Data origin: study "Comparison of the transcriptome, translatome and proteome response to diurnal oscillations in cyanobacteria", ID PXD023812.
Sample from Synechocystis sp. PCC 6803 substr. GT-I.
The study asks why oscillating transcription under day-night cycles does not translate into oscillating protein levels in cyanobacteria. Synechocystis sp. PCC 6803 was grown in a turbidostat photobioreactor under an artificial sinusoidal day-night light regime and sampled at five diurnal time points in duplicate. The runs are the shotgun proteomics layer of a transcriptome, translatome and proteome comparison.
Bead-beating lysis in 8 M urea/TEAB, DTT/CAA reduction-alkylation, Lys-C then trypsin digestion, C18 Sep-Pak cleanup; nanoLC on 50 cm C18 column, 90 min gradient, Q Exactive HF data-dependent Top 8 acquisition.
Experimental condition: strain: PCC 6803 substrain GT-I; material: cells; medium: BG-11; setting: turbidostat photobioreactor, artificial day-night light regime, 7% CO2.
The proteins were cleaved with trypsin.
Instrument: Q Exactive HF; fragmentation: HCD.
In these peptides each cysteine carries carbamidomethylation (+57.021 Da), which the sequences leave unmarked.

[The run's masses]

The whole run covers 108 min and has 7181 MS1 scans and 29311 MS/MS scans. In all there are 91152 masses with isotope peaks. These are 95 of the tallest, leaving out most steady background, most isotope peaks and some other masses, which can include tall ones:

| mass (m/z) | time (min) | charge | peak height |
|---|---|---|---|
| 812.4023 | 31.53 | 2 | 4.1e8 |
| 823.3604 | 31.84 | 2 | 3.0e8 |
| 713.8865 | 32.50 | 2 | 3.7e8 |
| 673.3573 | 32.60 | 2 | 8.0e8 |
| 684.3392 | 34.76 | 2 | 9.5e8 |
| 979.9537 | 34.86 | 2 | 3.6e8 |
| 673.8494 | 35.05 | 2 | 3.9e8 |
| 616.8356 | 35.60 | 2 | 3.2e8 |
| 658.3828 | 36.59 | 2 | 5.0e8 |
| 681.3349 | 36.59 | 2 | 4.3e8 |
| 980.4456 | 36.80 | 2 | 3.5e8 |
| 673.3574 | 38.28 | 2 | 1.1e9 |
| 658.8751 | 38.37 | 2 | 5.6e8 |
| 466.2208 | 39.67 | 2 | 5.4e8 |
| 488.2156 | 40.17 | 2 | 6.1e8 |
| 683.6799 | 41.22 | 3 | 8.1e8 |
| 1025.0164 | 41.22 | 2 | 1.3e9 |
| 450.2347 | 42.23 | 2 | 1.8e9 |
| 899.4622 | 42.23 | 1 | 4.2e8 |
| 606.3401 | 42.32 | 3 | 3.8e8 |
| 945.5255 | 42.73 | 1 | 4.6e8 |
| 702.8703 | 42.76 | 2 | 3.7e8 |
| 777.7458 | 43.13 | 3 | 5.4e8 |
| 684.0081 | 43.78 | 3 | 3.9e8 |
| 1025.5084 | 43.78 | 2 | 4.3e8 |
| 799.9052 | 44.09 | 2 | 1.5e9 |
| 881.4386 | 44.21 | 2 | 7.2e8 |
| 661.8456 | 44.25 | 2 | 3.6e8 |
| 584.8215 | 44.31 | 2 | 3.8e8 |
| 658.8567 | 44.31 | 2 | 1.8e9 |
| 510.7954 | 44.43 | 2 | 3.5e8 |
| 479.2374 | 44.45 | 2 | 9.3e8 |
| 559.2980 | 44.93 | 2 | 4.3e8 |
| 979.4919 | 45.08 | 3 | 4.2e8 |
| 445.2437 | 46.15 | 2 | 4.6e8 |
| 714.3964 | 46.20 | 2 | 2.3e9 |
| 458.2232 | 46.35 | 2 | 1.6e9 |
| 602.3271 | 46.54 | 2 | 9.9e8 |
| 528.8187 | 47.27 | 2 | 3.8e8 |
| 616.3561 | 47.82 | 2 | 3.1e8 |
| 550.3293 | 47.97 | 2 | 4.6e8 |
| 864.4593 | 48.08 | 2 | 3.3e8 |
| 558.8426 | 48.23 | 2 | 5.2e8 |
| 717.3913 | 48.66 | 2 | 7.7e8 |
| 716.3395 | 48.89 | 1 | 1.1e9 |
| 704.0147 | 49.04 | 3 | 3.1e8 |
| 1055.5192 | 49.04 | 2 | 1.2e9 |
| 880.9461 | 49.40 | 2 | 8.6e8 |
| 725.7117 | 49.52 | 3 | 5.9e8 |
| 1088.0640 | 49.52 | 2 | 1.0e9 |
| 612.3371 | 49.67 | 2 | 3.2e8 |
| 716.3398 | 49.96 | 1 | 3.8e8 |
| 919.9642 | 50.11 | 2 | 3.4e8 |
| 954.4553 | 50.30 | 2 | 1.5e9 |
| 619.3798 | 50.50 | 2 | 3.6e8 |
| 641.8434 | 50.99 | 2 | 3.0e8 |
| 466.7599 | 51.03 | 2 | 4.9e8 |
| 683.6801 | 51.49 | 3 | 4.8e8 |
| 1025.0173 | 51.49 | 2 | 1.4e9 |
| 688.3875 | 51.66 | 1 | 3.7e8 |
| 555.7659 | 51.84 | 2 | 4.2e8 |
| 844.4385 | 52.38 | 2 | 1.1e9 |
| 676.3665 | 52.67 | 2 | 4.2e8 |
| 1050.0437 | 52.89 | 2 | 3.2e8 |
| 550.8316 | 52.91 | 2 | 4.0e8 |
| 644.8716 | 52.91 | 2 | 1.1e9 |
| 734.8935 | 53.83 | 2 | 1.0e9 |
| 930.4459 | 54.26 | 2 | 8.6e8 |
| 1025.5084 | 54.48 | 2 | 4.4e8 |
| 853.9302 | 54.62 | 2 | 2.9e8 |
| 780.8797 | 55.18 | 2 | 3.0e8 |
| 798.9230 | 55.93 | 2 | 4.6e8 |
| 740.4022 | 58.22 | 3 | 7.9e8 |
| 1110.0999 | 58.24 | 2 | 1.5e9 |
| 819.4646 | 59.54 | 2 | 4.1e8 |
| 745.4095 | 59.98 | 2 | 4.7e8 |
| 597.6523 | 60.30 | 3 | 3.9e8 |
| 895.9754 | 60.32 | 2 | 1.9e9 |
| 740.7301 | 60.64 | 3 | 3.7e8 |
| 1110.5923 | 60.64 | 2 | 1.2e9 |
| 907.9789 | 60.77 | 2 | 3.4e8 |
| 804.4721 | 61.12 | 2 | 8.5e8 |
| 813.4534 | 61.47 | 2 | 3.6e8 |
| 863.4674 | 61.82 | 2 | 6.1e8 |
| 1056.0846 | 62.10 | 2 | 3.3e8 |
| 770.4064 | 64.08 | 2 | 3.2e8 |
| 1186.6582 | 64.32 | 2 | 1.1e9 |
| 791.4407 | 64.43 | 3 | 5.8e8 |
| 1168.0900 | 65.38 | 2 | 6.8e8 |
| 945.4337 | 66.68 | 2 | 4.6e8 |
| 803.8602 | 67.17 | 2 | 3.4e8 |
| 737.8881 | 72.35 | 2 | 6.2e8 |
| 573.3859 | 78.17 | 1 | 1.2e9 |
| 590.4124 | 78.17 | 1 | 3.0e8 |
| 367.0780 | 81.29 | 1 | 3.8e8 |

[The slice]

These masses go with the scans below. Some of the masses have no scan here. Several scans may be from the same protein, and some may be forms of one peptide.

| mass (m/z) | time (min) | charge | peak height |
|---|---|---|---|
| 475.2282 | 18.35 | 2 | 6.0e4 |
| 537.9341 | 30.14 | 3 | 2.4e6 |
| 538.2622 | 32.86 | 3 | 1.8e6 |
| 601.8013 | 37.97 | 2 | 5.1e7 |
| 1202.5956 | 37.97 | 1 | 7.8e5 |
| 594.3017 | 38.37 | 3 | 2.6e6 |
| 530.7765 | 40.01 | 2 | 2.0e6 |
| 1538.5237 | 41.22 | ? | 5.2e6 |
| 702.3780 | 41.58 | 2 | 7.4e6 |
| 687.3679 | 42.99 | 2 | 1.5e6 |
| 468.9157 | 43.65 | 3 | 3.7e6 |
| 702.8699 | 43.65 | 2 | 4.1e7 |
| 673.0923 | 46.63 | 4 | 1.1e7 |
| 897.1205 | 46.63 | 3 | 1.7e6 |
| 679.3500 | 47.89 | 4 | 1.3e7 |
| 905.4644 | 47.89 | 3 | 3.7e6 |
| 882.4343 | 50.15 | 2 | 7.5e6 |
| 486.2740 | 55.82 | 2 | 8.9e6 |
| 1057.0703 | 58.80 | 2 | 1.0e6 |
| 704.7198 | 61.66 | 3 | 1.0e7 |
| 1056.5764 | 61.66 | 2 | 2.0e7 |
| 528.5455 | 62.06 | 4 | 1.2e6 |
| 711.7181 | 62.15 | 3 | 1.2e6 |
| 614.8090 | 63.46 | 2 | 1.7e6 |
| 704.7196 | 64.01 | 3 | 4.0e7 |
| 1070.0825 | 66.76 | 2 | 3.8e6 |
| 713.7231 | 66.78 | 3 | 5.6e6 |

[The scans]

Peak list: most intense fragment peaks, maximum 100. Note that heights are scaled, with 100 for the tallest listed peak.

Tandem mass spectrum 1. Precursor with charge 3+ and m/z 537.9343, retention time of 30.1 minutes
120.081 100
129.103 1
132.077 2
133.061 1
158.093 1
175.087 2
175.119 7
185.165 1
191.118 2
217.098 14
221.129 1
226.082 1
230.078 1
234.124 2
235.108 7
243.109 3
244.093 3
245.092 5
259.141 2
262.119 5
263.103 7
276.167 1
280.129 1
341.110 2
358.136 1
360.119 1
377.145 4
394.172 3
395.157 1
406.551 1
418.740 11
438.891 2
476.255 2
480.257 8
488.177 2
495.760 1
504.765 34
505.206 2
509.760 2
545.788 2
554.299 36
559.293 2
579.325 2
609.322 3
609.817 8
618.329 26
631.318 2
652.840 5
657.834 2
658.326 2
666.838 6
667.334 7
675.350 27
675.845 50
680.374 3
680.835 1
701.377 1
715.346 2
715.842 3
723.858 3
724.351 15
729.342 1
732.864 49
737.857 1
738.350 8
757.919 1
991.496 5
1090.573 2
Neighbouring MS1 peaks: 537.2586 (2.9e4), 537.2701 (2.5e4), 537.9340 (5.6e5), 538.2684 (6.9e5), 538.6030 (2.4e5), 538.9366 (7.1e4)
Assigned peaks: y1 = 175.119, y2 = 276.167, y4 = 480.257, y5 = 579.325, y6 = 680.374, y7^2 = 418.740, y8^2 = 476.255, y9^2 = 504.765, y10^2 = 554.299, y11^2 = 618.329, y12^2 = 675.845, y13^2 = 732.864, b2 = 262.119, b3 = 377.145, b4 = 505.206, y1-NH3 = 158.093, y2-NH3 = 259.141, y9-NH3 = 991.496, y9-H2O^2 = 495.760, y10-NH3 = 1090.573, y10-NH3^2 = 545.788, y11-H2O^2 = 609.322, y11-NH3^2 = 609.817, y12-H2O^2 = 666.838, y12-NH3^2 = 667.334, y13-H2O^2 = 723.858, y13-NH3^2 = 724.351, b2-NH3 = 245.092, b3-NH3 = 360.119, b4-NH3 = 488.177, a2 = 234.124, internal-NN[Deamidated] = 230.078, internal-N[Deamidated]Q = 244.093, internal-NN[Deamidated]Q = 358.136, imm(F) = 120.081
Interpretation: FNN[Deamidated]QVGDRTVGFTR, 0.70; alternatively FN[Deamidated]NQVGDRTVGFTR, 0.25
The doubt is over which residue is modified.

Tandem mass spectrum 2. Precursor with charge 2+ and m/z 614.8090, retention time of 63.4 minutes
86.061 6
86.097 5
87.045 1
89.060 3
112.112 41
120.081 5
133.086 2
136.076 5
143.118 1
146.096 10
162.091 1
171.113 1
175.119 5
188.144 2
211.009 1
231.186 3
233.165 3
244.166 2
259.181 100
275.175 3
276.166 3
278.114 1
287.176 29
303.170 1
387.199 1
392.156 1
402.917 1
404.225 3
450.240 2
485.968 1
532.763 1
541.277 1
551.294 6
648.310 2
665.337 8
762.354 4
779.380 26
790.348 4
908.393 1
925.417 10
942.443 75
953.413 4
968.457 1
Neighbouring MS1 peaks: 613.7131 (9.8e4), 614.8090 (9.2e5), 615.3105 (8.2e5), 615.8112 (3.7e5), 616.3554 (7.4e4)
Assigned peaks: y1 = 175.119, y2 = 276.166, y3 = 404.225, y4 = 551.294, y5 = 665.337, y6 = 779.380, y7 = 942.443, b2 = 287.176, b3 = 450.240, y3-NH3 = 387.199, y5-NH3 = 648.310, y6-NH3 = 762.354, y7-NH3 = 925.417, a1 = 146.096, a2 = 259.181, internal-YN = 278.114, internal-YNN = 392.156, imm(L/I) = 86.097, imm(F) = 120.081, imm(Y) = 136.076
Interpretation: [Delta:H(2)C(2)]-FLYNNFQTR, 0.65

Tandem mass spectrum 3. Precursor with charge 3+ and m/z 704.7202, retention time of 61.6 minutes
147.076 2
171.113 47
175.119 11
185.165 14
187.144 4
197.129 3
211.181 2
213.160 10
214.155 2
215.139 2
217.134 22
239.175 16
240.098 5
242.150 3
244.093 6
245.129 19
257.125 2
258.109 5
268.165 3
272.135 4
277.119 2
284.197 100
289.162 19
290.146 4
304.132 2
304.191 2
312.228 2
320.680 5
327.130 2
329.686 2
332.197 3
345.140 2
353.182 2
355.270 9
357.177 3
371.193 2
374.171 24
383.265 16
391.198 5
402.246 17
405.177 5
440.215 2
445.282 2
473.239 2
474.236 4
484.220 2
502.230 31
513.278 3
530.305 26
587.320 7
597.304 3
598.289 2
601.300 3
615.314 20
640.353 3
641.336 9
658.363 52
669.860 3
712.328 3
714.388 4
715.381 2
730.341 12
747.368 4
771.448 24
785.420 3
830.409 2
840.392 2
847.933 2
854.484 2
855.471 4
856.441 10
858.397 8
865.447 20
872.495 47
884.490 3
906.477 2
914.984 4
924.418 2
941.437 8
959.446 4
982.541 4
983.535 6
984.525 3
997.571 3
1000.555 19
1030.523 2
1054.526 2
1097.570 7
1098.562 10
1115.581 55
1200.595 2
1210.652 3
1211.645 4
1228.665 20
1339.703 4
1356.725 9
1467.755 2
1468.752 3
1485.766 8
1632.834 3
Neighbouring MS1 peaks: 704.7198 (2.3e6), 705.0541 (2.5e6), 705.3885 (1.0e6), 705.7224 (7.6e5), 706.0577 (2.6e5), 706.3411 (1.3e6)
Assigned peaks: y1 = 175.119, y2 = 289.162, y3 = 402.246, y4 = 530.305, y5 = 658.363, y5^2 = 329.686, y6 = 771.448, y7 = 872.495, y8 = 1000.555, y9 = 1115.581, y10 = 1228.665, y11 = 1356.725, y12 = 1485.766, y13 = 1632.834, y14^2 = 865.447, y15^2 = 914.984, b2 = 171.113, b3 = 284.197, b4 = 383.265, b8 = 884.490, b9 = 997.571, y2-NH3 = 272.135, y4-NH3 = 513.278, y5-NH3 = 641.336, y7-H2O = 854.484, y7-NH3 = 855.471, y8-H2O = 982.541, y8-NH3 = 983.535, y9-H2O = 1097.570, y9-NH3 = 1098.562, y10-H2O = 1210.652, y10-NH3 = 1211.645, y11-NH3 = 1339.703, y11-H2O^2 = 669.860, y12-H2O = 1467.755, y12-NH3 = 1468.752, y14-H2O^2 = 856.441, y15-NH3^2 = 906.477, a4 = 355.270, internal-VI-CO = 185.165, internal-TL-CO = 187.144, internal-VP = 197.129, internal-VI = 213.160, internal-QL-CO = 214.155, internal-TL = 215.139, internal-PF-CO = 217.134, internal-EQ-H2O = 240.098, internal-QL = 242.150, internal-N[Deamidated]Q = 244.093, internal-PF = 245.129, internal-QQ = 257.125, internal-EQ = 258.109, internal-FE = 277.119, internal-VIV = 312.228, internal-N[Deamidated]QT-H2O = 327.130, internal-N[Deamidated]QT = 345.140, internal-EQL-H2O = 353.182, internal-QLN[Deamidated] = 357.177, internal-EQL = 371.193, internal-PFE = 374.171, internal-FEQ = 405.177, internal-VPFE = 473.239, internal-PFEQ = 502.230, internal-PFEQL = 615.314, internal-PFEQLN[Deamidated] = 730.341
Interpretation: AVIVPFEQLN[Deamidated]QTLQQINR, 0.99

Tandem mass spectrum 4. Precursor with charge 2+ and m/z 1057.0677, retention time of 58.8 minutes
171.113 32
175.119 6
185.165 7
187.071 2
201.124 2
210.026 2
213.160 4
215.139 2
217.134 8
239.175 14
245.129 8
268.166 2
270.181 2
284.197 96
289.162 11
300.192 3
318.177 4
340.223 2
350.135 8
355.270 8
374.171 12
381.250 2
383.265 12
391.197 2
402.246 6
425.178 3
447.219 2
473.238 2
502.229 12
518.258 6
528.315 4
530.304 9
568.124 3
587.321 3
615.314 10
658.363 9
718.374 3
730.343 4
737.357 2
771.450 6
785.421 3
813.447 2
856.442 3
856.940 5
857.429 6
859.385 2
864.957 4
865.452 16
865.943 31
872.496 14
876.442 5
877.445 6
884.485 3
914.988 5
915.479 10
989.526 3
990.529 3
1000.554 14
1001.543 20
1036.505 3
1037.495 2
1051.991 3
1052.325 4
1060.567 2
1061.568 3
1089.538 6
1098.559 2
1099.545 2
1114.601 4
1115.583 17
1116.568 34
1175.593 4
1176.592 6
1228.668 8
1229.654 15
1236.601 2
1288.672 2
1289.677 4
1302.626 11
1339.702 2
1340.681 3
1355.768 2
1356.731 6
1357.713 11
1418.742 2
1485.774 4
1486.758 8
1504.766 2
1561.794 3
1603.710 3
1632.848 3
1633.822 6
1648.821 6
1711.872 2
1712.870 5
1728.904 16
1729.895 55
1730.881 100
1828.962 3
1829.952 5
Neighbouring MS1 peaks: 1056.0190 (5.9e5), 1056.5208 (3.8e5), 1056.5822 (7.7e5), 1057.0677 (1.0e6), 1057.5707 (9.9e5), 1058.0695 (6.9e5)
Relative to scan 3, the neutral mass is about 0.98 Da heavier. Recurring here: scan 3's b8, y1, y2, y3, y4, y5, y6 and y7. Shifted by that mass: scan 3's y8 to 1001.543, y9 to 1116.568, y10 to 1229.654, y11 to 1357.713, y12 to 1486.758.
Assigned peaks: y1 = 175.119, y2 = 289.162, y3 = 402.246, y4 = 530.304, y5 = 658.363, y6 = 771.450, y7 = 872.496, y8 = 1001.543, y9 = 1116.568, y10 = 1229.654, y11 = 1357.713, y12 = 1486.758, y13 = 1633.822, y14 = 1730.881, y14^2 = 865.943, y15 = 1829.952, y15^2 = 915.479, b2 = 171.113, b3 = 284.197, b4 = 383.265, b8 = 884.485, b15 = 1711.872, y9-H2O = 1098.559, y9-NH3 = 1099.545, y11-H2O = 1339.702, y11-NH3 = 1340.681, y14-H2O = 1712.870, y14-H2O^2 = 856.940, y14-NH3^2 = 857.429, a4 = 355.270, internal-VI-CO = 185.165, internal-VI = 213.160, internal-TL = 215.139, internal-PF-CO = 217.134, internal-PF = 245.129, internal-PFE = 374.171, internal-VPFE = 473.238, internal-PFEQ = 502.229, internal-FEQL = 518.258, internal-PFEQL = 615.314, internal-PFEQLN[Deamidated] = 730.343
Interpretation: AVIVPFEQLN[Deamidated]Q[Deamidated]TLQQINR, 0.98

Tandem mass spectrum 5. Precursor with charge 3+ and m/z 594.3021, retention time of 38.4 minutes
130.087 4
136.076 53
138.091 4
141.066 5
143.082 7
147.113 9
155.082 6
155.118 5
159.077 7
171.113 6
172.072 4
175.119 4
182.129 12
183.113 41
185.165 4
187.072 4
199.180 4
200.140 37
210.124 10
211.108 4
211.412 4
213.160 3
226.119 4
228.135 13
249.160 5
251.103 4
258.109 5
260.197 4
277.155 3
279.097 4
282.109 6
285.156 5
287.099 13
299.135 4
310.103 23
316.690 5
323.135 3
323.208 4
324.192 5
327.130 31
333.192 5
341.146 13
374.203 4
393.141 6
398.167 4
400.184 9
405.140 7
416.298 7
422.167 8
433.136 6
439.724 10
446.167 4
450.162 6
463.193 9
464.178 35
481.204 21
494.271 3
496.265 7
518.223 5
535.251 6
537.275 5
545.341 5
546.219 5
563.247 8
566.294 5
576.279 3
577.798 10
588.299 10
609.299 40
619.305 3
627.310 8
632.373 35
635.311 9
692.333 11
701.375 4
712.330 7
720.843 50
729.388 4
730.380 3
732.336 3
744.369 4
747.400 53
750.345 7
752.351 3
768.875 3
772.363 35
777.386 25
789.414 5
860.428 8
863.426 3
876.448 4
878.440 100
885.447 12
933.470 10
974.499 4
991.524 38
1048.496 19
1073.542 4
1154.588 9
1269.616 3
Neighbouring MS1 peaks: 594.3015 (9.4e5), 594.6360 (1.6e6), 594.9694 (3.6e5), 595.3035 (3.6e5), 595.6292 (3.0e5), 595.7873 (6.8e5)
Assigned peaks: y1 = 147.113, y2 = 260.197, y3 = 416.298, y4 = 545.341, y5 = 632.373, y5^2 = 316.690, y6 = 747.400, y6^2 = 374.203, y7 = 878.440, y7^2 = 439.724, y8 = 991.524, y8^2 = 496.265, y9 = 1154.588, y9^2 = 577.798, y10 = 1269.616, y10^2 = 635.311, y11^2 = 692.333, y12^2 = 720.843, y13^2 = 777.386, b2 = 228.135, b6 = 627.310, y1-NH3 = 130.087, y6-H2O = 729.388, y6-NH3 = 730.380, y7-H2O = 860.428, y8-NH3 = 974.499, y12-NH3^2 = 712.330, y13-NH3^2 = 768.875, b2-H2O = 210.124, b2-NH3 = 211.108, b3-H2O = 323.208, b3-NH3 = 324.192, b5-H2O = 494.271, b6-H2O = 609.299, b7-H2O = 772.363, b8-H2O = 885.447, b13-H2O^2 = 752.351, a2 = 200.140, precursor-H2O^3 = 588.299, internal-LG = 171.113, internal-GN = 172.072, internal-VL-CO = 185.165, internal-VL = 213.160, internal-YI-CO = 249.160, internal-DY-CO = 251.103, internal-YI = 277.155, internal-DY = 279.097, internal-LGN = 285.156, internal-GND = 287.099, internal-NDY = 393.141, internal-LGND = 400.184, internal-GNDY = 450.162, imm(Y) = 136.076
Interpretation: QVLGNDYIMDSERLK, 0.99

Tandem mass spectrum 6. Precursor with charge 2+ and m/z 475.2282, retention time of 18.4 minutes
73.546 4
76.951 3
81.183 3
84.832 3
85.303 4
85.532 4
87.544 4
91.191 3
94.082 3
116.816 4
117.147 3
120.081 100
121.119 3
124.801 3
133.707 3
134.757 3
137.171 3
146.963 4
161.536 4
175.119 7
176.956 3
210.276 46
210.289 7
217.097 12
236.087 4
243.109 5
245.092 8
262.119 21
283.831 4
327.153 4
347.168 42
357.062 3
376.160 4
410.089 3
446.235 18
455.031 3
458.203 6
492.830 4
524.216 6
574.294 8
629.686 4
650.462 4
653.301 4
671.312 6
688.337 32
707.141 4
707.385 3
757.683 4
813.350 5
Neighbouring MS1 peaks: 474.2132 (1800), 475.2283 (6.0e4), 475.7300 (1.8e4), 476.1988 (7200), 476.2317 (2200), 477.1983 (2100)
Assigned peaks: y1 = 175.119, y3 = 347.168, y4 = 446.235, y5 = 574.294, y6 = 688.337, b2 = 262.119, b3 = 376.160, y6-NH3 = 671.312, b2-NH3 = 245.092, internal-NQ = 243.109, imm(F) = 120.081
Interpretation: FNNQVGDR, 0.99

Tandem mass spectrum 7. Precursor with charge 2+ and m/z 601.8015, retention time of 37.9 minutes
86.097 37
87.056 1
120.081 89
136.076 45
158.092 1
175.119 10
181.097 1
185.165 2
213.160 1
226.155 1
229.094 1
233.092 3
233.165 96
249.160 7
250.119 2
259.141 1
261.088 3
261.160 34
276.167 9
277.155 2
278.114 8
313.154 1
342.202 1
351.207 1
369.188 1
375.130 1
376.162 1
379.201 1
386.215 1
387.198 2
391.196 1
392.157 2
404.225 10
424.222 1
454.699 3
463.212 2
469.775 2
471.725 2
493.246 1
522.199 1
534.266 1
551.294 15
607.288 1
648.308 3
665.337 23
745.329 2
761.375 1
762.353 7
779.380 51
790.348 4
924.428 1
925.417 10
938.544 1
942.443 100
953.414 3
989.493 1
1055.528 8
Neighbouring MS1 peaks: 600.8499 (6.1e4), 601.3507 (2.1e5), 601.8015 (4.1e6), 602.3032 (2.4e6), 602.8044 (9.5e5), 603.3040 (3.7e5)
Assigned peaks: y1 = 175.119, y2 = 276.167, y3 = 404.225, y4 = 551.294, y5 = 665.337, y6 = 779.380, y7 = 942.443, y7^2 = 471.725, y8 = 1055.528, b2 = 261.160, b3 = 424.222, y1-NH3 = 158.092, y2-NH3 = 259.141, y3-H2O = 386.215, y3-NH3 = 387.198, y4-NH3 = 534.266, y5-NH3 = 648.308, y6-H2O = 761.375, y6-NH3 = 762.353, y7-H2O = 924.428, y7-NH3 = 925.417, y7-NH3^2 = 463.212, a2 = 233.165, internal-NN = 229.094, internal-LY-CO = 249.160, internal-YN-CO = 250.119, internal-LY = 277.155, internal-YN = 278.114, internal-NNF = 376.162, internal-LYN = 391.196, internal-YNN = 392.157, imm(L/I) = 86.097, imm(N) = 87.056, imm(F) = 120.081, imm(Y) = 136.076
Interpretation: FLYNNFQTR, 0.99

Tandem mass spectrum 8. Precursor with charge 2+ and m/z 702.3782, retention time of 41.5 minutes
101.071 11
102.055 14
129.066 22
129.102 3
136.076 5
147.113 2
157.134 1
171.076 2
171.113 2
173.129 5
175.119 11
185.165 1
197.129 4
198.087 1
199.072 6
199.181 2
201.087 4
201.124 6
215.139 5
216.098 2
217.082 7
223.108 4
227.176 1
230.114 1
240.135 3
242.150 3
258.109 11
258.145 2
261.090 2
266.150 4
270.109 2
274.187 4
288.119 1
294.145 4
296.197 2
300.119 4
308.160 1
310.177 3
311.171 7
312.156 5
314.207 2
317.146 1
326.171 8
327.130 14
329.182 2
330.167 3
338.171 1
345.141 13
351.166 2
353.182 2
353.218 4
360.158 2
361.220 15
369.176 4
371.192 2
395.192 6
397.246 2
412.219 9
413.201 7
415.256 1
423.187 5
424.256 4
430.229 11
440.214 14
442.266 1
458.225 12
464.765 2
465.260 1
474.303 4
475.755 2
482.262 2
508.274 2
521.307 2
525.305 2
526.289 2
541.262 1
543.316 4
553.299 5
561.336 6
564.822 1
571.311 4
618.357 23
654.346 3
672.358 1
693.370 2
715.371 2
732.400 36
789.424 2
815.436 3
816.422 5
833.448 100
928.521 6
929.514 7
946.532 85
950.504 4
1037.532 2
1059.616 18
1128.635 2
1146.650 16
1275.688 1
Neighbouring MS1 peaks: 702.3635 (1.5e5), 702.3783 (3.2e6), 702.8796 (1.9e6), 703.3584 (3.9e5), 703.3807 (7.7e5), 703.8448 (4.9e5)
Assigned peaks: y1 = 175.119, y2 = 274.187, y3 = 361.220, y4 = 474.303, y5 = 561.336, y6 = 618.357, y7 = 732.400, y8 = 833.448, y9 = 946.532, y10 = 1059.616, y11 = 1146.650, y12 = 1275.688, b2 = 129.066, b3 = 258.109, b4 = 345.141, b5 = 458.225, b6 = 571.311, b7 = 672.358, y7-NH3 = 715.371, y8-H2O = 815.436, y8-NH3 = 816.422, y9-H2O = 928.521, y9-NH3 = 929.514, y9-H2O^2 = 464.765, y9-NH3^2 = 465.260, y10-H2O^2 = 521.307, y11-H2O = 1128.635, y11-H2O^2 = 564.822, b4-H2O = 327.130, b5-H2O = 440.214, b6-H2O = 553.299, b7-H2O = 654.346, a2 = 101.071, a3 = 230.114, a4 = 317.146, a5 = 430.229, a6 = 543.316, precursor-H2O^2 = 693.370, internal-SL-CO = 173.129, internal-LT-H2O = 197.129, internal-TN-H2O = 198.087, internal-ES-H2O = 199.072, internal-LL-CO = 199.181, internal-AE = 201.087, internal-SL = 201.124, internal-LT = 215.139, internal-TN = 216.098, internal-ES = 217.082, internal-LL = 227.176, internal-GSI-H2O = 240.135, internal-GSI = 258.145, internal-AES-H2O = 270.109, internal-AES = 288.119, internal-SLL-H2O = 296.197, internal-LTN-H2O = 311.171, internal-ESL-H2O = 312.156, internal-SLL = 314.207, internal-LTN = 329.182, internal-ESL = 330.167, internal-SLLT = 415.256, internal-LLTN = 442.266, imm(E) = 102.055
Interpretation: GAESLLTNGSISVR, 0.99

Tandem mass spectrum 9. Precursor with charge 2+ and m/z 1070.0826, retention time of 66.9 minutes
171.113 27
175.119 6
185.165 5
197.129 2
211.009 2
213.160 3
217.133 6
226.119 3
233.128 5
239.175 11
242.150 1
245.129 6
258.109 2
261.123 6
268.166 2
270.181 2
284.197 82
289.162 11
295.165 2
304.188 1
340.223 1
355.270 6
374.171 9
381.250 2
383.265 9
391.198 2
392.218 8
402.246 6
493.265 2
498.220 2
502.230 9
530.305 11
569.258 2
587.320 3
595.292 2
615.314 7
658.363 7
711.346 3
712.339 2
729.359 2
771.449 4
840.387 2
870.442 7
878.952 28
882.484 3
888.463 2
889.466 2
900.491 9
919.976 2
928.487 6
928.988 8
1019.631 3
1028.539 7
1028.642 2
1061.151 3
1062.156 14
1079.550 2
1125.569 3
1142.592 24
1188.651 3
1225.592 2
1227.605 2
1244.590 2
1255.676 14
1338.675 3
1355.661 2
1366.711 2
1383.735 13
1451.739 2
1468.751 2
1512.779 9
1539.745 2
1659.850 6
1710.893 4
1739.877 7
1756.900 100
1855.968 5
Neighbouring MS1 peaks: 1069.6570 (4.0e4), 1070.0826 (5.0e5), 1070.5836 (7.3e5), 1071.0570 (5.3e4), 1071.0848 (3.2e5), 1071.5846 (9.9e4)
Compared with scan 4, this peptide measures about 26.03 Da heavier. Recurring here: that scan's b3, b4, y1, y2, y3, y4, y5 and y6. Moved by the same mass: scan 4's y9 to 1142.592, y10 to 1255.676, y11 to 1383.735, y12 to 1512.779, y13 to 1659.850.
Assigned peaks: y1 = 175.119, y2 = 289.162, y3 = 402.246, y4 = 530.305, y5 = 658.363, y6 = 771.449, y7 = 900.491, y9 = 1142.592, y10 = 1255.676, y11 = 1383.735, y12 = 1512.779, y13 = 1659.850, y14 = 1756.900, y14^2 = 878.952, y15 = 1855.968, y15^2 = 928.487, b2 = 171.113, b3 = 284.197, b4 = 383.265, y7-H2O = 882.484, y9-NH3 = 1125.569, y11-NH3 = 1366.711, y14-NH3 = 1739.877, y14-NH3^2 = 870.442, y15-NH3^2 = 919.976, a4 = 355.270, internal-VI-CO = 185.165, internal-VP = 197.129, internal-VI = 213.160, internal-PF-CO = 217.133, internal-QL = 242.150, internal-PF = 245.129, internal-EQ = 258.109, internal-PFE = 374.171, internal-PFEQ = 502.230, internal-PFEQL = 615.314, internal-PFEQLN = 729.359, y15^2+i = 928.988
Interpretation: AVIVPFEQLNQT[Formyl]LQQINR, 0.90

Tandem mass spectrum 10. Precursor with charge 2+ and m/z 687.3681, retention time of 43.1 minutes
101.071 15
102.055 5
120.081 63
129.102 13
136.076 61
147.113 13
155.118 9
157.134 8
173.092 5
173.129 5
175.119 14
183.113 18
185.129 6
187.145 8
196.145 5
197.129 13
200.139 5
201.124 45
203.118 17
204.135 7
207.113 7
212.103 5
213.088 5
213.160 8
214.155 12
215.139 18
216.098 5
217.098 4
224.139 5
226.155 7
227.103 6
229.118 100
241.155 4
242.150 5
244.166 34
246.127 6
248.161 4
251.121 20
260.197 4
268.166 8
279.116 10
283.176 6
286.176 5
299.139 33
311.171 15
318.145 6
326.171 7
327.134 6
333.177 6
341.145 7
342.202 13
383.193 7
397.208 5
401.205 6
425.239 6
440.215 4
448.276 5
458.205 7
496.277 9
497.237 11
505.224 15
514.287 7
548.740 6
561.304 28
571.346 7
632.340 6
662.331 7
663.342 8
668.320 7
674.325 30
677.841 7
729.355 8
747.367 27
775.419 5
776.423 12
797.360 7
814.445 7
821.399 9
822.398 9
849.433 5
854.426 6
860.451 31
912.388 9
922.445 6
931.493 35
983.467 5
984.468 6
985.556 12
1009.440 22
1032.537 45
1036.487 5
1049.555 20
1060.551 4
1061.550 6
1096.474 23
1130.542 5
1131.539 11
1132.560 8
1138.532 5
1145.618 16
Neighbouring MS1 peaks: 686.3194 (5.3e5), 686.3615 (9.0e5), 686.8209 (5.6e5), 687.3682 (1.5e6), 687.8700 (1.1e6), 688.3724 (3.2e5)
Assigned peaks: y1 = 147.113, y2 = 244.166, y5 = 561.304, y6 = 632.340, y7 = 747.367, y8 = 860.451, y9 = 931.493, y10 = 1032.537, y11 = 1145.618, b2 = 229.118, b3 = 342.202, b5 = 514.287, y1-H2O = 129.102, y2-H2O = 226.155, y7-H2O = 729.355, b4-H2O = 425.239, b5-H2O = 496.277, a2 = 201.124, internal-ITA-H2O = 268.166, internal-ITA = 286.176, internal-PGY = 318.145, internal-S[Formyl]APG = 341.145, internal-IS[Formyl]AP = 397.208, internal-TAIS[Formyl] = 401.205, imm(E) = 102.055, imm(Y) = 136.076
Interpretation: VEITAIS[Formyl]APGYPK, 0.90

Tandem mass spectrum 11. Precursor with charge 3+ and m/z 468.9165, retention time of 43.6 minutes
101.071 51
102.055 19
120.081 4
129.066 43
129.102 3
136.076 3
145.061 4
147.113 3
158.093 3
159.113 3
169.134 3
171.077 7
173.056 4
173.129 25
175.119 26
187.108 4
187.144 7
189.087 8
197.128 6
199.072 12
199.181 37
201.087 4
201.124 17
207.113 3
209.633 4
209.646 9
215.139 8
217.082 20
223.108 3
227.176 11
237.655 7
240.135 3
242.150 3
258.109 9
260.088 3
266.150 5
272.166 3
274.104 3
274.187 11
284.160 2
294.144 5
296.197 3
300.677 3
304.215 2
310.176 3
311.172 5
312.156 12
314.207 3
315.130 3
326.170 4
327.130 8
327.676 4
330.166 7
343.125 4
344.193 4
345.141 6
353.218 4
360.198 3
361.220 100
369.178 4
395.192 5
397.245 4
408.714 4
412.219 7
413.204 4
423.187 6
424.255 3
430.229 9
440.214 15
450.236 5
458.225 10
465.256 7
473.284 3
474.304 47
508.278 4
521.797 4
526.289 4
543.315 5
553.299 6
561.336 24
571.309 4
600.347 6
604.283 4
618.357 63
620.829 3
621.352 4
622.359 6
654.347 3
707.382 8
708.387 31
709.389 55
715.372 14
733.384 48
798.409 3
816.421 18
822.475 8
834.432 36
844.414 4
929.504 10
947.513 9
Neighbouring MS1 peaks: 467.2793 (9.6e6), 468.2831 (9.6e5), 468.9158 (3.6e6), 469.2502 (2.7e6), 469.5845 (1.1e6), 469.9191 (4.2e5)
Compared with scan 8, the neutral mass is about 0.99 Da heavier. Recurring here: that scan's b5, b6, y1, y2, y3, y4, y5 and y6. Shifted by that mass: scan 8's y7 to 733.384, y8 to 834.432, y9 to 947.513.
Assigned peaks: y1 = 175.119, y2 = 274.187, y3 = 361.220, y4 = 474.304, y4^2 = 237.655, y5 = 561.336, y6 = 618.357, y7 = 733.384, y8 = 834.432, y9 = 947.513, b2 = 129.066, b3 = 258.109, b4 = 345.141, b5 = 458.225, b6 = 571.309, y1-NH3 = 158.093, y3-NH3 = 344.193, y5-H2O^2 = 272.166, y6-H2O = 600.347, y6-H2O^2 = 300.677, y7-H2O = 715.372, y8-H2O = 816.421, y8-H2O^2 = 408.714, y9-H2O = 929.504, y9-H2O^2 = 465.256, y10-H2O^2 = 521.797, b4-H2O = 327.130, b5-H2O = 440.214, b6-H2O = 553.299, b7-H2O = 654.347, a2 = 101.071, a5 = 430.229, a6 = 543.315, internal-GS = 145.061, internal-SV-CO = 159.113, internal-N[Deamidated]G = 173.056, internal-SL-CO = 173.129, internal-SV = 187.108, internal-LT-CO = 187.144, internal-ES-CO = 189.087, internal-LT-H2O = 197.128, internal-ES-H2O = 199.072, internal-LL-CO = 199.181, internal-AE = 201.087, internal-SL = 201.124, internal-LT = 215.139, internal-ES = 217.082, internal-LL = 227.176, internal-N[Deamidated]GS = 260.088, internal-TN[Deamidated]G = 274.104, internal-SLL-H2O = 296.197, internal-ESL-H2O = 312.156, internal-SLL = 314.207, internal-ESL = 330.166, imm(E) = 102.055
Interpretation: GAESLLTN[Deamidated]GSISVR, 0.99

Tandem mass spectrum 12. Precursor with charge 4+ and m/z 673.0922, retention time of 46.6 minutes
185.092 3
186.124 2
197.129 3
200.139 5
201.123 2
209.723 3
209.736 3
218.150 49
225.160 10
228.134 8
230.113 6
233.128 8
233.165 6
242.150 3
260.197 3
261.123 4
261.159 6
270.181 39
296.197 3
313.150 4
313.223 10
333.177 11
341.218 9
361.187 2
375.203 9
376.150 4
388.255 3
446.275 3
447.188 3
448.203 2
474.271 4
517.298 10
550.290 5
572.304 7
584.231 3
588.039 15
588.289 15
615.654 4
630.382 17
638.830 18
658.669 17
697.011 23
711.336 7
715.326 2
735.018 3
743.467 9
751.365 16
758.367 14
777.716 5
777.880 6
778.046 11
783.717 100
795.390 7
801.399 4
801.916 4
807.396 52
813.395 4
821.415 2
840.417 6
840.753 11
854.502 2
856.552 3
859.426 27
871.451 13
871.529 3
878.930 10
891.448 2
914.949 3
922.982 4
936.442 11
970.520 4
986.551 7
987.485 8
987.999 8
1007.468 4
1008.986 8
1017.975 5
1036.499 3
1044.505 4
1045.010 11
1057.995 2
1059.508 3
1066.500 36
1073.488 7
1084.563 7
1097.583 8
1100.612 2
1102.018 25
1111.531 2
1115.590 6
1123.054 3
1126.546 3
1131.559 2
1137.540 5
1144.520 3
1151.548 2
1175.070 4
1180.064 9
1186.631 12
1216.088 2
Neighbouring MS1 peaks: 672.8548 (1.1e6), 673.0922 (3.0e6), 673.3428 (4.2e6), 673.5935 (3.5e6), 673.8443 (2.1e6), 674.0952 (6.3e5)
Assigned peaks: y2 = 218.150, y3 = 333.177, y4 = 448.203, y7 = 795.390, y9 = 1007.468, y11^2 = 638.830, y16^2 = 922.982, y16^3 = 615.654, y17^3 = 658.669, y18^2 = 1045.010, y18^3 = 697.011, y19^2 = 1126.546, y19^3 = 751.365, y20^2 = 1175.070, y20^3 = 783.717, y21^3 = 807.396, y22^3 = 840.417, y23^3 = 859.426, b3 = 270.181, b4 = 341.218, y2-H2O = 200.139, y2-NH3 = 201.123, y18-NH3^2 = 1036.499, a4 = 313.223, internal-PV = 197.129, internal-GVA = 228.134, internal-PY-CO = 233.128, internal-PY = 261.123, internal-PYN[Deamidated] = 376.150, internal-APYN[Deamidated] = 447.188, y22^3+i = 840.753
Interpretation: LGVAPYN[Deamidated]ESRPVELRPDFSLDDAK, 0.90

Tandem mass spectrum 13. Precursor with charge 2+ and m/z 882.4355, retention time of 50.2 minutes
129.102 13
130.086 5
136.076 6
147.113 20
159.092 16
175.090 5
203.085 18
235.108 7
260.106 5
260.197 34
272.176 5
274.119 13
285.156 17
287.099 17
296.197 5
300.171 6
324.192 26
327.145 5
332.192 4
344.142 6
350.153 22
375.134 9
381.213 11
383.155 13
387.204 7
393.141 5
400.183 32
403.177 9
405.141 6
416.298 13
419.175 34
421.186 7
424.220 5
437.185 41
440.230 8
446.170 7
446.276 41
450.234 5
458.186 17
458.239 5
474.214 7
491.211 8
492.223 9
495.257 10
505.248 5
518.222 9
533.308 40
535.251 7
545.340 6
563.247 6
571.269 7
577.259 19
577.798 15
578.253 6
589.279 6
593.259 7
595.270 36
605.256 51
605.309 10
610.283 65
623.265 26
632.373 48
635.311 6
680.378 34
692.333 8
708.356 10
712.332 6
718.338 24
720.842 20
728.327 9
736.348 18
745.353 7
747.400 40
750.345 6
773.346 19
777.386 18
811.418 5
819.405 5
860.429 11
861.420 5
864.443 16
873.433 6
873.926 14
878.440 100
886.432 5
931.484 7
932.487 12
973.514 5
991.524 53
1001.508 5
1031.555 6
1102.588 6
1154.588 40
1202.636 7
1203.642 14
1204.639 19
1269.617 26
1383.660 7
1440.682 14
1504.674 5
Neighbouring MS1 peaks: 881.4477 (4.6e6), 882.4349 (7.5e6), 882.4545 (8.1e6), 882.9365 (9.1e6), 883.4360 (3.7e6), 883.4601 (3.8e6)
Relative to scan 5, this peptide measures about 17.03 Da lighter. Shared peaks include that scan's y8, y9, y9^2, y10, y10^2, y11^2, y12^2 and y13^2. Shifted by that mass: scan 5's b6 to 610.283.
Assigned peaks: y1 = 147.113, y2 = 260.197, y3 = 416.298, y4 = 545.340, y5 = 632.373, y6 = 747.400, y7 = 878.440, y8 = 991.524, y9 = 1154.588, y9^2 = 577.798, y10 = 1269.617, y10^2 = 635.311, y11 = 1383.660, y11^2 = 692.333, y12 = 1440.682, y12^2 = 720.842, y13^2 = 777.386, b3 = 324.192, b4 = 381.213, b5 = 495.257, b6 = 610.283, b7 = 773.346, b8 = 886.432, b13 = 1504.674, y1-H2O = 129.102, y1-NH3 = 130.086, y7-H2O = 860.429, y7-NH3 = 861.420, y8-H2O = 973.514, y12-NH3^2 = 712.332, b6-NH3 = 593.259, a3 = 296.197, a7 = 745.353, precursor-H2O^2 = 873.433, precursor-NH3^2 = 873.926, internal-LGN = 285.156, internal-GND = 287.099, internal-NDY = 393.141, internal-LGND = 400.183, imm(Y) = 136.076
Interpretation: [Gln->pyro-Glu]-QVLGNDYIMDSERLK, 0.99
Further peaks fit a co-eluting peptide: MQDAITAVINSADVQGK (2+), giving b2 = 260.106, y3 = 332.192, b3 = 375.134, b4 = 446.170, y9 = 931.484, y12 = 1202.636

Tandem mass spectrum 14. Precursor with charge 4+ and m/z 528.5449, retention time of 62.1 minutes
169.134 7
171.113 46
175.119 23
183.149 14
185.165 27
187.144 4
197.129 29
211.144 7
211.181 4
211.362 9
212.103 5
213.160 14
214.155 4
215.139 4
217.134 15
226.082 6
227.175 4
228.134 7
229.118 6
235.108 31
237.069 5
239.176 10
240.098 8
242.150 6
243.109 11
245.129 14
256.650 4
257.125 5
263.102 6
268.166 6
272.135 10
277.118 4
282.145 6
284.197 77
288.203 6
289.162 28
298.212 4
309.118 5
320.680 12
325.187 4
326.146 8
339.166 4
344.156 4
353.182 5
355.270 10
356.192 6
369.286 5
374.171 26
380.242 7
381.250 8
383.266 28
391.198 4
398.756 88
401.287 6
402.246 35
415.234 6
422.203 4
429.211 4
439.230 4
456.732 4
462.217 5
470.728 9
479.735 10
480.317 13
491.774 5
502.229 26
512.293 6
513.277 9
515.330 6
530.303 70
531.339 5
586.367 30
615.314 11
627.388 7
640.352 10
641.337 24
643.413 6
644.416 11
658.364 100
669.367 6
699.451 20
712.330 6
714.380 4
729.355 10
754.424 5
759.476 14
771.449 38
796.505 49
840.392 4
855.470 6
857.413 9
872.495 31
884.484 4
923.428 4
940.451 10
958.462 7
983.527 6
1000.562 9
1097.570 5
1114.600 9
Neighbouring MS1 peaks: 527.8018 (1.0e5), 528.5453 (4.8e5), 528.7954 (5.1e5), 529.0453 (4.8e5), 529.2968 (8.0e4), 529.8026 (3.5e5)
Relative to scan 3, this peptide measures about 0.99 Da lighter. The peaks in common include scan 3's y1, y2, y3, y4, y5, y6, y7 and y8. Shifted by that mass: that scan's y9 to 1114.600.
Assigned peaks: y1 = 175.119, y2 = 289.162, y3 = 402.246, y4 = 530.303, y5 = 658.364, y6 = 771.449, y7 = 872.495, y8 = 1000.562, y9 = 1114.600, b2 = 171.113, b3 = 284.197, b4 = 383.266, b5 = 480.317, b6 = 627.388, b8 = 884.484, y2-NH3 = 272.135, y4-H2O = 512.293, y4-NH3 = 513.277, y5-NH3 = 641.337, y6-NH3 = 754.424, y7-NH3 = 855.470, y8-NH3 = 983.527, y8-H2O^2 = 491.774, y9-NH3 = 1097.570, y11-H2O^2 = 669.367, a4 = 355.270, internal-VP-CO = 169.134, internal-VI-CO = 185.165, internal-TL-CO = 187.144, internal-VP = 197.129, internal-VI = 213.160, internal-QL-CO = 214.155, internal-TL = 215.139, internal-PF-CO = 217.134, internal-LN = 228.134, internal-QL = 242.150, internal-NQ = 243.109, internal-PF = 245.129, internal-QQ = 257.125, internal-FE = 277.118, internal-NQT-H2O = 326.146, internal-NQT = 344.156, internal-QLN = 356.192, internal-PFE = 374.171, internal-PFEQ = 502.229, internal-PFEQL = 615.314, internal-PFEQLN = 729.355
Interpretation: AVIVPFEQLNQTLQQINR, 0.99

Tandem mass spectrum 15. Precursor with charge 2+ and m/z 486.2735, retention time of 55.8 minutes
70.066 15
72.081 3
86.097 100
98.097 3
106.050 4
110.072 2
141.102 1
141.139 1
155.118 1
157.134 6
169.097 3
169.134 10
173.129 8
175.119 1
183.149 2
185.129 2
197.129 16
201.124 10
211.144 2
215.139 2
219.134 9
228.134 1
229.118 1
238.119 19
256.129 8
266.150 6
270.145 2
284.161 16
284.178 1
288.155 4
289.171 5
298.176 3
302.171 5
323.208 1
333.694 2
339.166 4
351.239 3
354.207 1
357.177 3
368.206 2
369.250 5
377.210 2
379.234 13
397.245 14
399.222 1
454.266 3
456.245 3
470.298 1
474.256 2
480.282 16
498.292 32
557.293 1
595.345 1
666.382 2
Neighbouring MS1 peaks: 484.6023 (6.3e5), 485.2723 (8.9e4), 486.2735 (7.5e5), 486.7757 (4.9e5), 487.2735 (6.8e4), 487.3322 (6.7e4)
Assigned peaks: y1 = 106.050, y2 = 219.134, y5 = 474.256, b2 = 197.129, b3 = 284.161, b4 = 397.245, b5 = 498.292, b6 = 595.345, b7 = 666.382, y2-H2O = 201.124, y3-H2O = 288.155, y5-H2O = 456.245, y6-H2O = 557.293, b3-H2O = 266.150, b4-H2O = 379.234, b5-H2O = 480.282, a1 = 98.097, a2 = 169.134, a4 = 369.250, a5 = 470.298, internal-PA-CO = 141.102, internal-PA = 169.097, internal-IT = 215.139, internal-PAS-H2O = 238.119, internal-PAS = 256.129, internal-TPA = 270.145, internal-SIT = 302.171, internal-TPAS = 357.177, internal-SITP = 399.222, imm(P) = 70.066, imm(V) = 72.081, imm(L/I) = 86.097
Interpretation: [Delta:H(2)C(2)]-VASITPASLS, 0.90

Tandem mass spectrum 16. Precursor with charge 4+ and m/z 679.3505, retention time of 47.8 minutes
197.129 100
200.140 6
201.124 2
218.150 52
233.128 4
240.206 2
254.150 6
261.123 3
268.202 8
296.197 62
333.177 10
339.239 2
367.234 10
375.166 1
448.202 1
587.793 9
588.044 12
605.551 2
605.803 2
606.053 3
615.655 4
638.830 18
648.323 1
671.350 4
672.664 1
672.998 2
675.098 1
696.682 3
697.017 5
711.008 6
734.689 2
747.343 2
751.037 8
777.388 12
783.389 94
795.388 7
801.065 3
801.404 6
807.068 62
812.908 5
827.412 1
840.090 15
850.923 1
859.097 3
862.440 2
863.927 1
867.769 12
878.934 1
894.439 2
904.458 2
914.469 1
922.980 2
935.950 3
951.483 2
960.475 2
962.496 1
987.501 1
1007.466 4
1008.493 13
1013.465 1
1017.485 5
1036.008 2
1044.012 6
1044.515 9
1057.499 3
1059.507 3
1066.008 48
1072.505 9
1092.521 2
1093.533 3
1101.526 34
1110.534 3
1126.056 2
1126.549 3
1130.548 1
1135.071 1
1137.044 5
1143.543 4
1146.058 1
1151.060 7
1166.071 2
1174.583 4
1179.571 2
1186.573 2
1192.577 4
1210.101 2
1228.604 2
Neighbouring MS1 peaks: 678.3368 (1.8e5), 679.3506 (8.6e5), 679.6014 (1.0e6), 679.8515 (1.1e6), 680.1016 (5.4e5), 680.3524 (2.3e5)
Relative to scan 12, the neutral mass is about 25.03 Da heavier. Recurring here: that scan's y2, y3, y4, y7, y9, y11^2, y16^2 and y16^3.
Assigned peaks: y2 = 218.150, y3 = 333.177, y4 = 448.202, y6 = 648.323, y7 = 795.388, y9 = 1007.466, y11^2 = 638.830, y16^2 = 922.980, y16^3 = 615.655, y17^2 = 987.501, y18^2 = 1044.515, y18^3 = 696.682, y19^2 = 1126.056, y19^3 = 751.037, y20^2 = 1174.583, y20^3 = 783.389, y21^2 = 1210.101, y21^3 = 807.068, y21^4 = 605.551, y22^3 = 840.090, y23^3 = 859.097, b2 = 197.129, b3 = 296.197, b4 = 367.234, y2-H2O = 200.140, y2-NH3 = 201.124, y16-NH3^2 = 914.469, y18-NH3^2 = 1036.008, y20-NH3^2 = 1166.071, a3 = 268.202, a4 = 339.239, precursor-NH3^4 = 675.098, internal-PY-CO = 233.128, internal-PY = 261.123, internal-PYN = 375.166, internal-PYNESR = 747.343, y21^4+i = 605.803, y21^4+2i = 606.053, y18^3+i = 697.017, y19^2+i = 1126.549
Interpretation: [Delta:H(2)C(2)]-LGVAPYNESRPVELRPDFSLDDAK, 0.90

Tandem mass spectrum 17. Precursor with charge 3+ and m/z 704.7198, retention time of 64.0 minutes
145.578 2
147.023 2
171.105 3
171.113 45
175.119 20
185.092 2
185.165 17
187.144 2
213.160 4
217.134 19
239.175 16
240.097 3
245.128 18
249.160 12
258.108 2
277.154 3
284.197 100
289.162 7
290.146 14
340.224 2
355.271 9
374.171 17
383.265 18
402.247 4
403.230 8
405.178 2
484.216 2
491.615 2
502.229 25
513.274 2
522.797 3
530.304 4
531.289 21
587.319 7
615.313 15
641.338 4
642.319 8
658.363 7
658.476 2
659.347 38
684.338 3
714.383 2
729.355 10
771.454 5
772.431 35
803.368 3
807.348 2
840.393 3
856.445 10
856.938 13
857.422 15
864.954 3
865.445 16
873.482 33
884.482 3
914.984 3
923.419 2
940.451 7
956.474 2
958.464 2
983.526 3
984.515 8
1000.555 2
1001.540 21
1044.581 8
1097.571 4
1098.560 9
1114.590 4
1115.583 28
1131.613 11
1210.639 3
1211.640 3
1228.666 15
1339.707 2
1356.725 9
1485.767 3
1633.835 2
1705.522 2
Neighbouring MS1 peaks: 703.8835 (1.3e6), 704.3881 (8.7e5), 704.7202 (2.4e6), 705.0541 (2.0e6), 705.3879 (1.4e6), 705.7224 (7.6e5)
The same precursor as scan 3, but 2 min later. A modification may sit on another residue here, which would move the fragments between the two sites. Recurring here: scan 3's b8, y1, y9, y10, y11, y12, y14^2 and y15^2.
Assigned peaks: y1 = 175.119, y2 = 290.146, y2^2 = 145.578, y3 = 403.230, y4 = 531.289, y5 = 659.347, y6 = 772.431, y7 = 873.482, y8 = 1001.540, y9 = 1115.583, y10 = 1228.666, y11 = 1356.725, y12 = 1485.767, y14^2 = 865.445, y15^2 = 914.984, b2 = 171.113, b3 = 284.197, b4 = 383.265, b8 = 884.482, y5-NH3 = 642.319, y7-NH3 = 856.445, y8-H2O = 983.526, y8-NH3 = 984.515, y9-H2O = 1097.571, y9-NH3 = 1098.560, y10-NH3 = 1211.640, y11-NH3 = 1339.707, y14-NH3^2 = 856.938, a4 = 355.271, internal-VI-CO = 185.165, internal-VI = 213.160, internal-PF-CO = 217.134, internal-EQ-H2O = 240.097, internal-PF = 245.128, internal-EQ = 258.108, internal-PFE = 374.171, internal-FEQ = 405.178, internal-PFEQ = 502.229, internal-PFEQL = 615.313, internal-PFEQLN = 729.355
Interpretation: AVIVPFEQLNQTLQQIN[Deamidated]R, 0.90; alternatively AVIVPFEQLNQTLQQ[Deamidated]INR, 0.05
The doubt is over which residue is modified.

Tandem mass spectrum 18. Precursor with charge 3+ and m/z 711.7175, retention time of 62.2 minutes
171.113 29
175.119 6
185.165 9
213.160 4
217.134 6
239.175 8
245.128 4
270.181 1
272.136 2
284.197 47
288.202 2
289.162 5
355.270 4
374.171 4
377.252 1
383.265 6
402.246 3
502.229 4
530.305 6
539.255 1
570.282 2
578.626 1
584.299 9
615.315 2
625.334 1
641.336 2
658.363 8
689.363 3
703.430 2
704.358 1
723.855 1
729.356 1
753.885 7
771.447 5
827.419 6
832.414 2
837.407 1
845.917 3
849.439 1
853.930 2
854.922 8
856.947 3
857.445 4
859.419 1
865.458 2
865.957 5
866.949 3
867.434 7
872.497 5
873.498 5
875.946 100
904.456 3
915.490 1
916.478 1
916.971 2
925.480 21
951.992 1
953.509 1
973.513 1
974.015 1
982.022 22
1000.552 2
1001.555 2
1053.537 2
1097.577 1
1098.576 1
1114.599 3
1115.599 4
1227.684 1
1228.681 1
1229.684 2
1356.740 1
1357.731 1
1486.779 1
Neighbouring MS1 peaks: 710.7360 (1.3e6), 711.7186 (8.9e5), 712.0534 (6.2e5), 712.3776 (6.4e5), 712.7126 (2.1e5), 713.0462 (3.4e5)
Compared with scan 14, this peptide measures about 21.98 Da heavier. Recurring here: scan 14's y2, y3, y4, y5, y6, y7, y8 and y9.
Assigned peaks: y1 = 175.119, y2 = 289.162, y3 = 402.246, y4 = 530.305, y5 = 658.363, y6 = 771.447, y7 = 872.497, y8 = 1000.552, y9 = 1114.599, y10 = 1227.684, y12^2 = 753.885, y13^2 = 827.419, y14^2 = 875.946, y15^2 = 925.480, y16^2 = 982.022, b2 = 171.113, b3 = 284.197, b4 = 383.265, y2-NH3 = 272.136, y5-NH3 = 641.336, y9-NH3 = 1097.577, y14-H2O^2 = 866.949, y14-NH3^2 = 867.434, y15-H2O^2 = 916.478, y15-NH3^2 = 916.971, y16-NH3^2 = 973.513, a4 = 355.270, internal-VI-CO = 185.165, internal-VI = 213.160, internal-PF-CO = 217.134, internal-PF = 245.128, y7+i = 873.498, y16-NH3^2+i = 974.015, y8+i = 1001.555, y9-NH3+i = 1098.576, y10+i = 1228.681, y10+2i = 1229.684
Interpretation: AVIVPFEQLNQTLQQINR, carrying a sodium ion in place of a proton (+21.982 Da) at an undetermined site, 0.90

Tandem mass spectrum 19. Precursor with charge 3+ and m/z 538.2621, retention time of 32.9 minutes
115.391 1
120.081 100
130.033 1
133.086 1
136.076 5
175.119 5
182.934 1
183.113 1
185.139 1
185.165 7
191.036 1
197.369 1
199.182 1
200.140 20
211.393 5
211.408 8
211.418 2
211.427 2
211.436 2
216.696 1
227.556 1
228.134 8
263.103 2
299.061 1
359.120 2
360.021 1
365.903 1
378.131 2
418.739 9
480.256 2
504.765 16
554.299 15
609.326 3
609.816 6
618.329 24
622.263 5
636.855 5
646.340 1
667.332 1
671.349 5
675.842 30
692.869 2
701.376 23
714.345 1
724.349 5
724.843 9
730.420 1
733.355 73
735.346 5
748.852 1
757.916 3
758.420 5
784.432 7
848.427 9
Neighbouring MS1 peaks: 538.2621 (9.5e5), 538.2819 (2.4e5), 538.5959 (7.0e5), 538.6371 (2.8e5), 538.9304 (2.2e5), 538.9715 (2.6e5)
Assigned peaks: y1 = 175.119, y4 = 480.256, y7^2 = 418.739, y9^2 = 504.765, y10^2 = 554.299, y11^2 = 618.329, y12^2 = 675.842, y13^2 = 733.355, b2 = 263.103, b3 = 378.131, y11-H2O^2 = 609.326, y11-NH3^2 = 609.816, y12-NH3^2 = 667.332, y13-H2O^2 = 724.349, y13-NH3^2 = 724.843, internal-QV-CO = 200.140, internal-QV = 228.134, internal-N[Deamidated]N[Deamidated]Q = 359.120, imm(F) = 120.081
Interpretation: FN[Deamidated]N[Deamidated]QVGDRTVGFTR, 0.99

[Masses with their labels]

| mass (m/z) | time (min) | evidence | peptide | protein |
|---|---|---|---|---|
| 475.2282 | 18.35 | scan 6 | FNNQVGDR | cpcC1 |
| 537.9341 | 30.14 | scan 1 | FNN[Deamidated]QVGDRTVGFTR (site uncertain) | cpcC1 |
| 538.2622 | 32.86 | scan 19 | FN[Deamidated]N[Deamidated]QVGDRTVGFTR | cpcC1 |
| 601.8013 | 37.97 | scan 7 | FLYNNFQTR | cpcC1 |
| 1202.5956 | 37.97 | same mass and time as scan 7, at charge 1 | FLYNNFQTR | cpcC1 |
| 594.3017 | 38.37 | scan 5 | QVLGNDYIMDSERLK | cpcC1 |
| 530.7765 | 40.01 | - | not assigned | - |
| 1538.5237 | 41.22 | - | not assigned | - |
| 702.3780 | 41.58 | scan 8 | GAESLLTNGSISVR | cpcC1 |
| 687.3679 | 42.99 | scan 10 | VEITAIS[Formyl]APGYPK | cpcC1 |
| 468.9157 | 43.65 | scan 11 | GAESLLTN[Deamidated]GSISVR | cpcC1 |
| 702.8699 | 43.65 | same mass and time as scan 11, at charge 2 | GAESLLTN[Deamidated]GSISVR | cpcC1 |
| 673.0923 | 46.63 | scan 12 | LGVAPYN[Deamidated]ESRPVELRPDFSLDDAK | cpcC1 |
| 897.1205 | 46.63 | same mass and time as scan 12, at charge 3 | LGVAPYN[Deamidated]ESRPVELRPDFSLDDAK | cpcC1 |
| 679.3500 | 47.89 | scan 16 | [Delta:H(2)C(2)]-LGVAPYNESRPVELRPDFSLDDAK | cpcC1 |
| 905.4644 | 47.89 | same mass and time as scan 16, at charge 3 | [Delta:H(2)C(2)]-LGVAPYNESRPVELRPDFSLDDAK | cpcC1 |
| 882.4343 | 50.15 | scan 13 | [Gln->pyro-Glu]-QVLGNDYIMDSERLK | cpcC1 |
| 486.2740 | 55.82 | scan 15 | [Delta:H(2)C(2)]-VASITPASLS | cpcC1 |
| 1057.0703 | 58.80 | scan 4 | AVIVPFEQLN[Deamidated]Q[Deamidated]TLQQINR | cpcC1 |
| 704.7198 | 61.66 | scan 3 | AVIVPFEQLN[Deamidated]QTLQQINR | cpcC1 |
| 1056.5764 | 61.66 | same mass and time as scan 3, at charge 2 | AVIVPFEQLN[Deamidated]QTLQQINR | cpcC1 |
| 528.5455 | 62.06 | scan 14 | AVIVPFEQLNQTLQQINR | cpcC1 |
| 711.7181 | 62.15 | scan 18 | AVIVPFEQLNQTLQQINR, carrying a sodium ion in place of a proton (+21.982 Da) at an undetermined site | cpcC1 |
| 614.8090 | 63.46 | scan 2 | [Delta:H(2)C(2)]-FLYNNFQTR (uncertain) | cpcC1, if the peptide is right |
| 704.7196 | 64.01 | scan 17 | AVIVPFEQLNQTLQQIN[Deamidated]R (site uncertain) | cpcC1 |
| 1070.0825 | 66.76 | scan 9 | AVIVPFEQLNQT[Formyl]LQQINR | cpcC1 |
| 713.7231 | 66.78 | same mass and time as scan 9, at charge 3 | AVIVPFEQLNQT[Formyl]LQQINR | cpcC1 |

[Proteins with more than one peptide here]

- Scans 1, 3, 4, 5, 6, 7, 8, 9, 10, 11, 12, 13, 14, 15, 16, 17, 18 and 19: 9 peptides of Phycobilisome 32.1 kDa linker polypeptide, phycocyanin-associated, rod 1 (cpcC1, P73203). These scans cover residues 10-33, 42-70, 86-94, 153-166, 241-253, 260-277 and 282-291 of its 291 residues. Scan 2 may belong here too.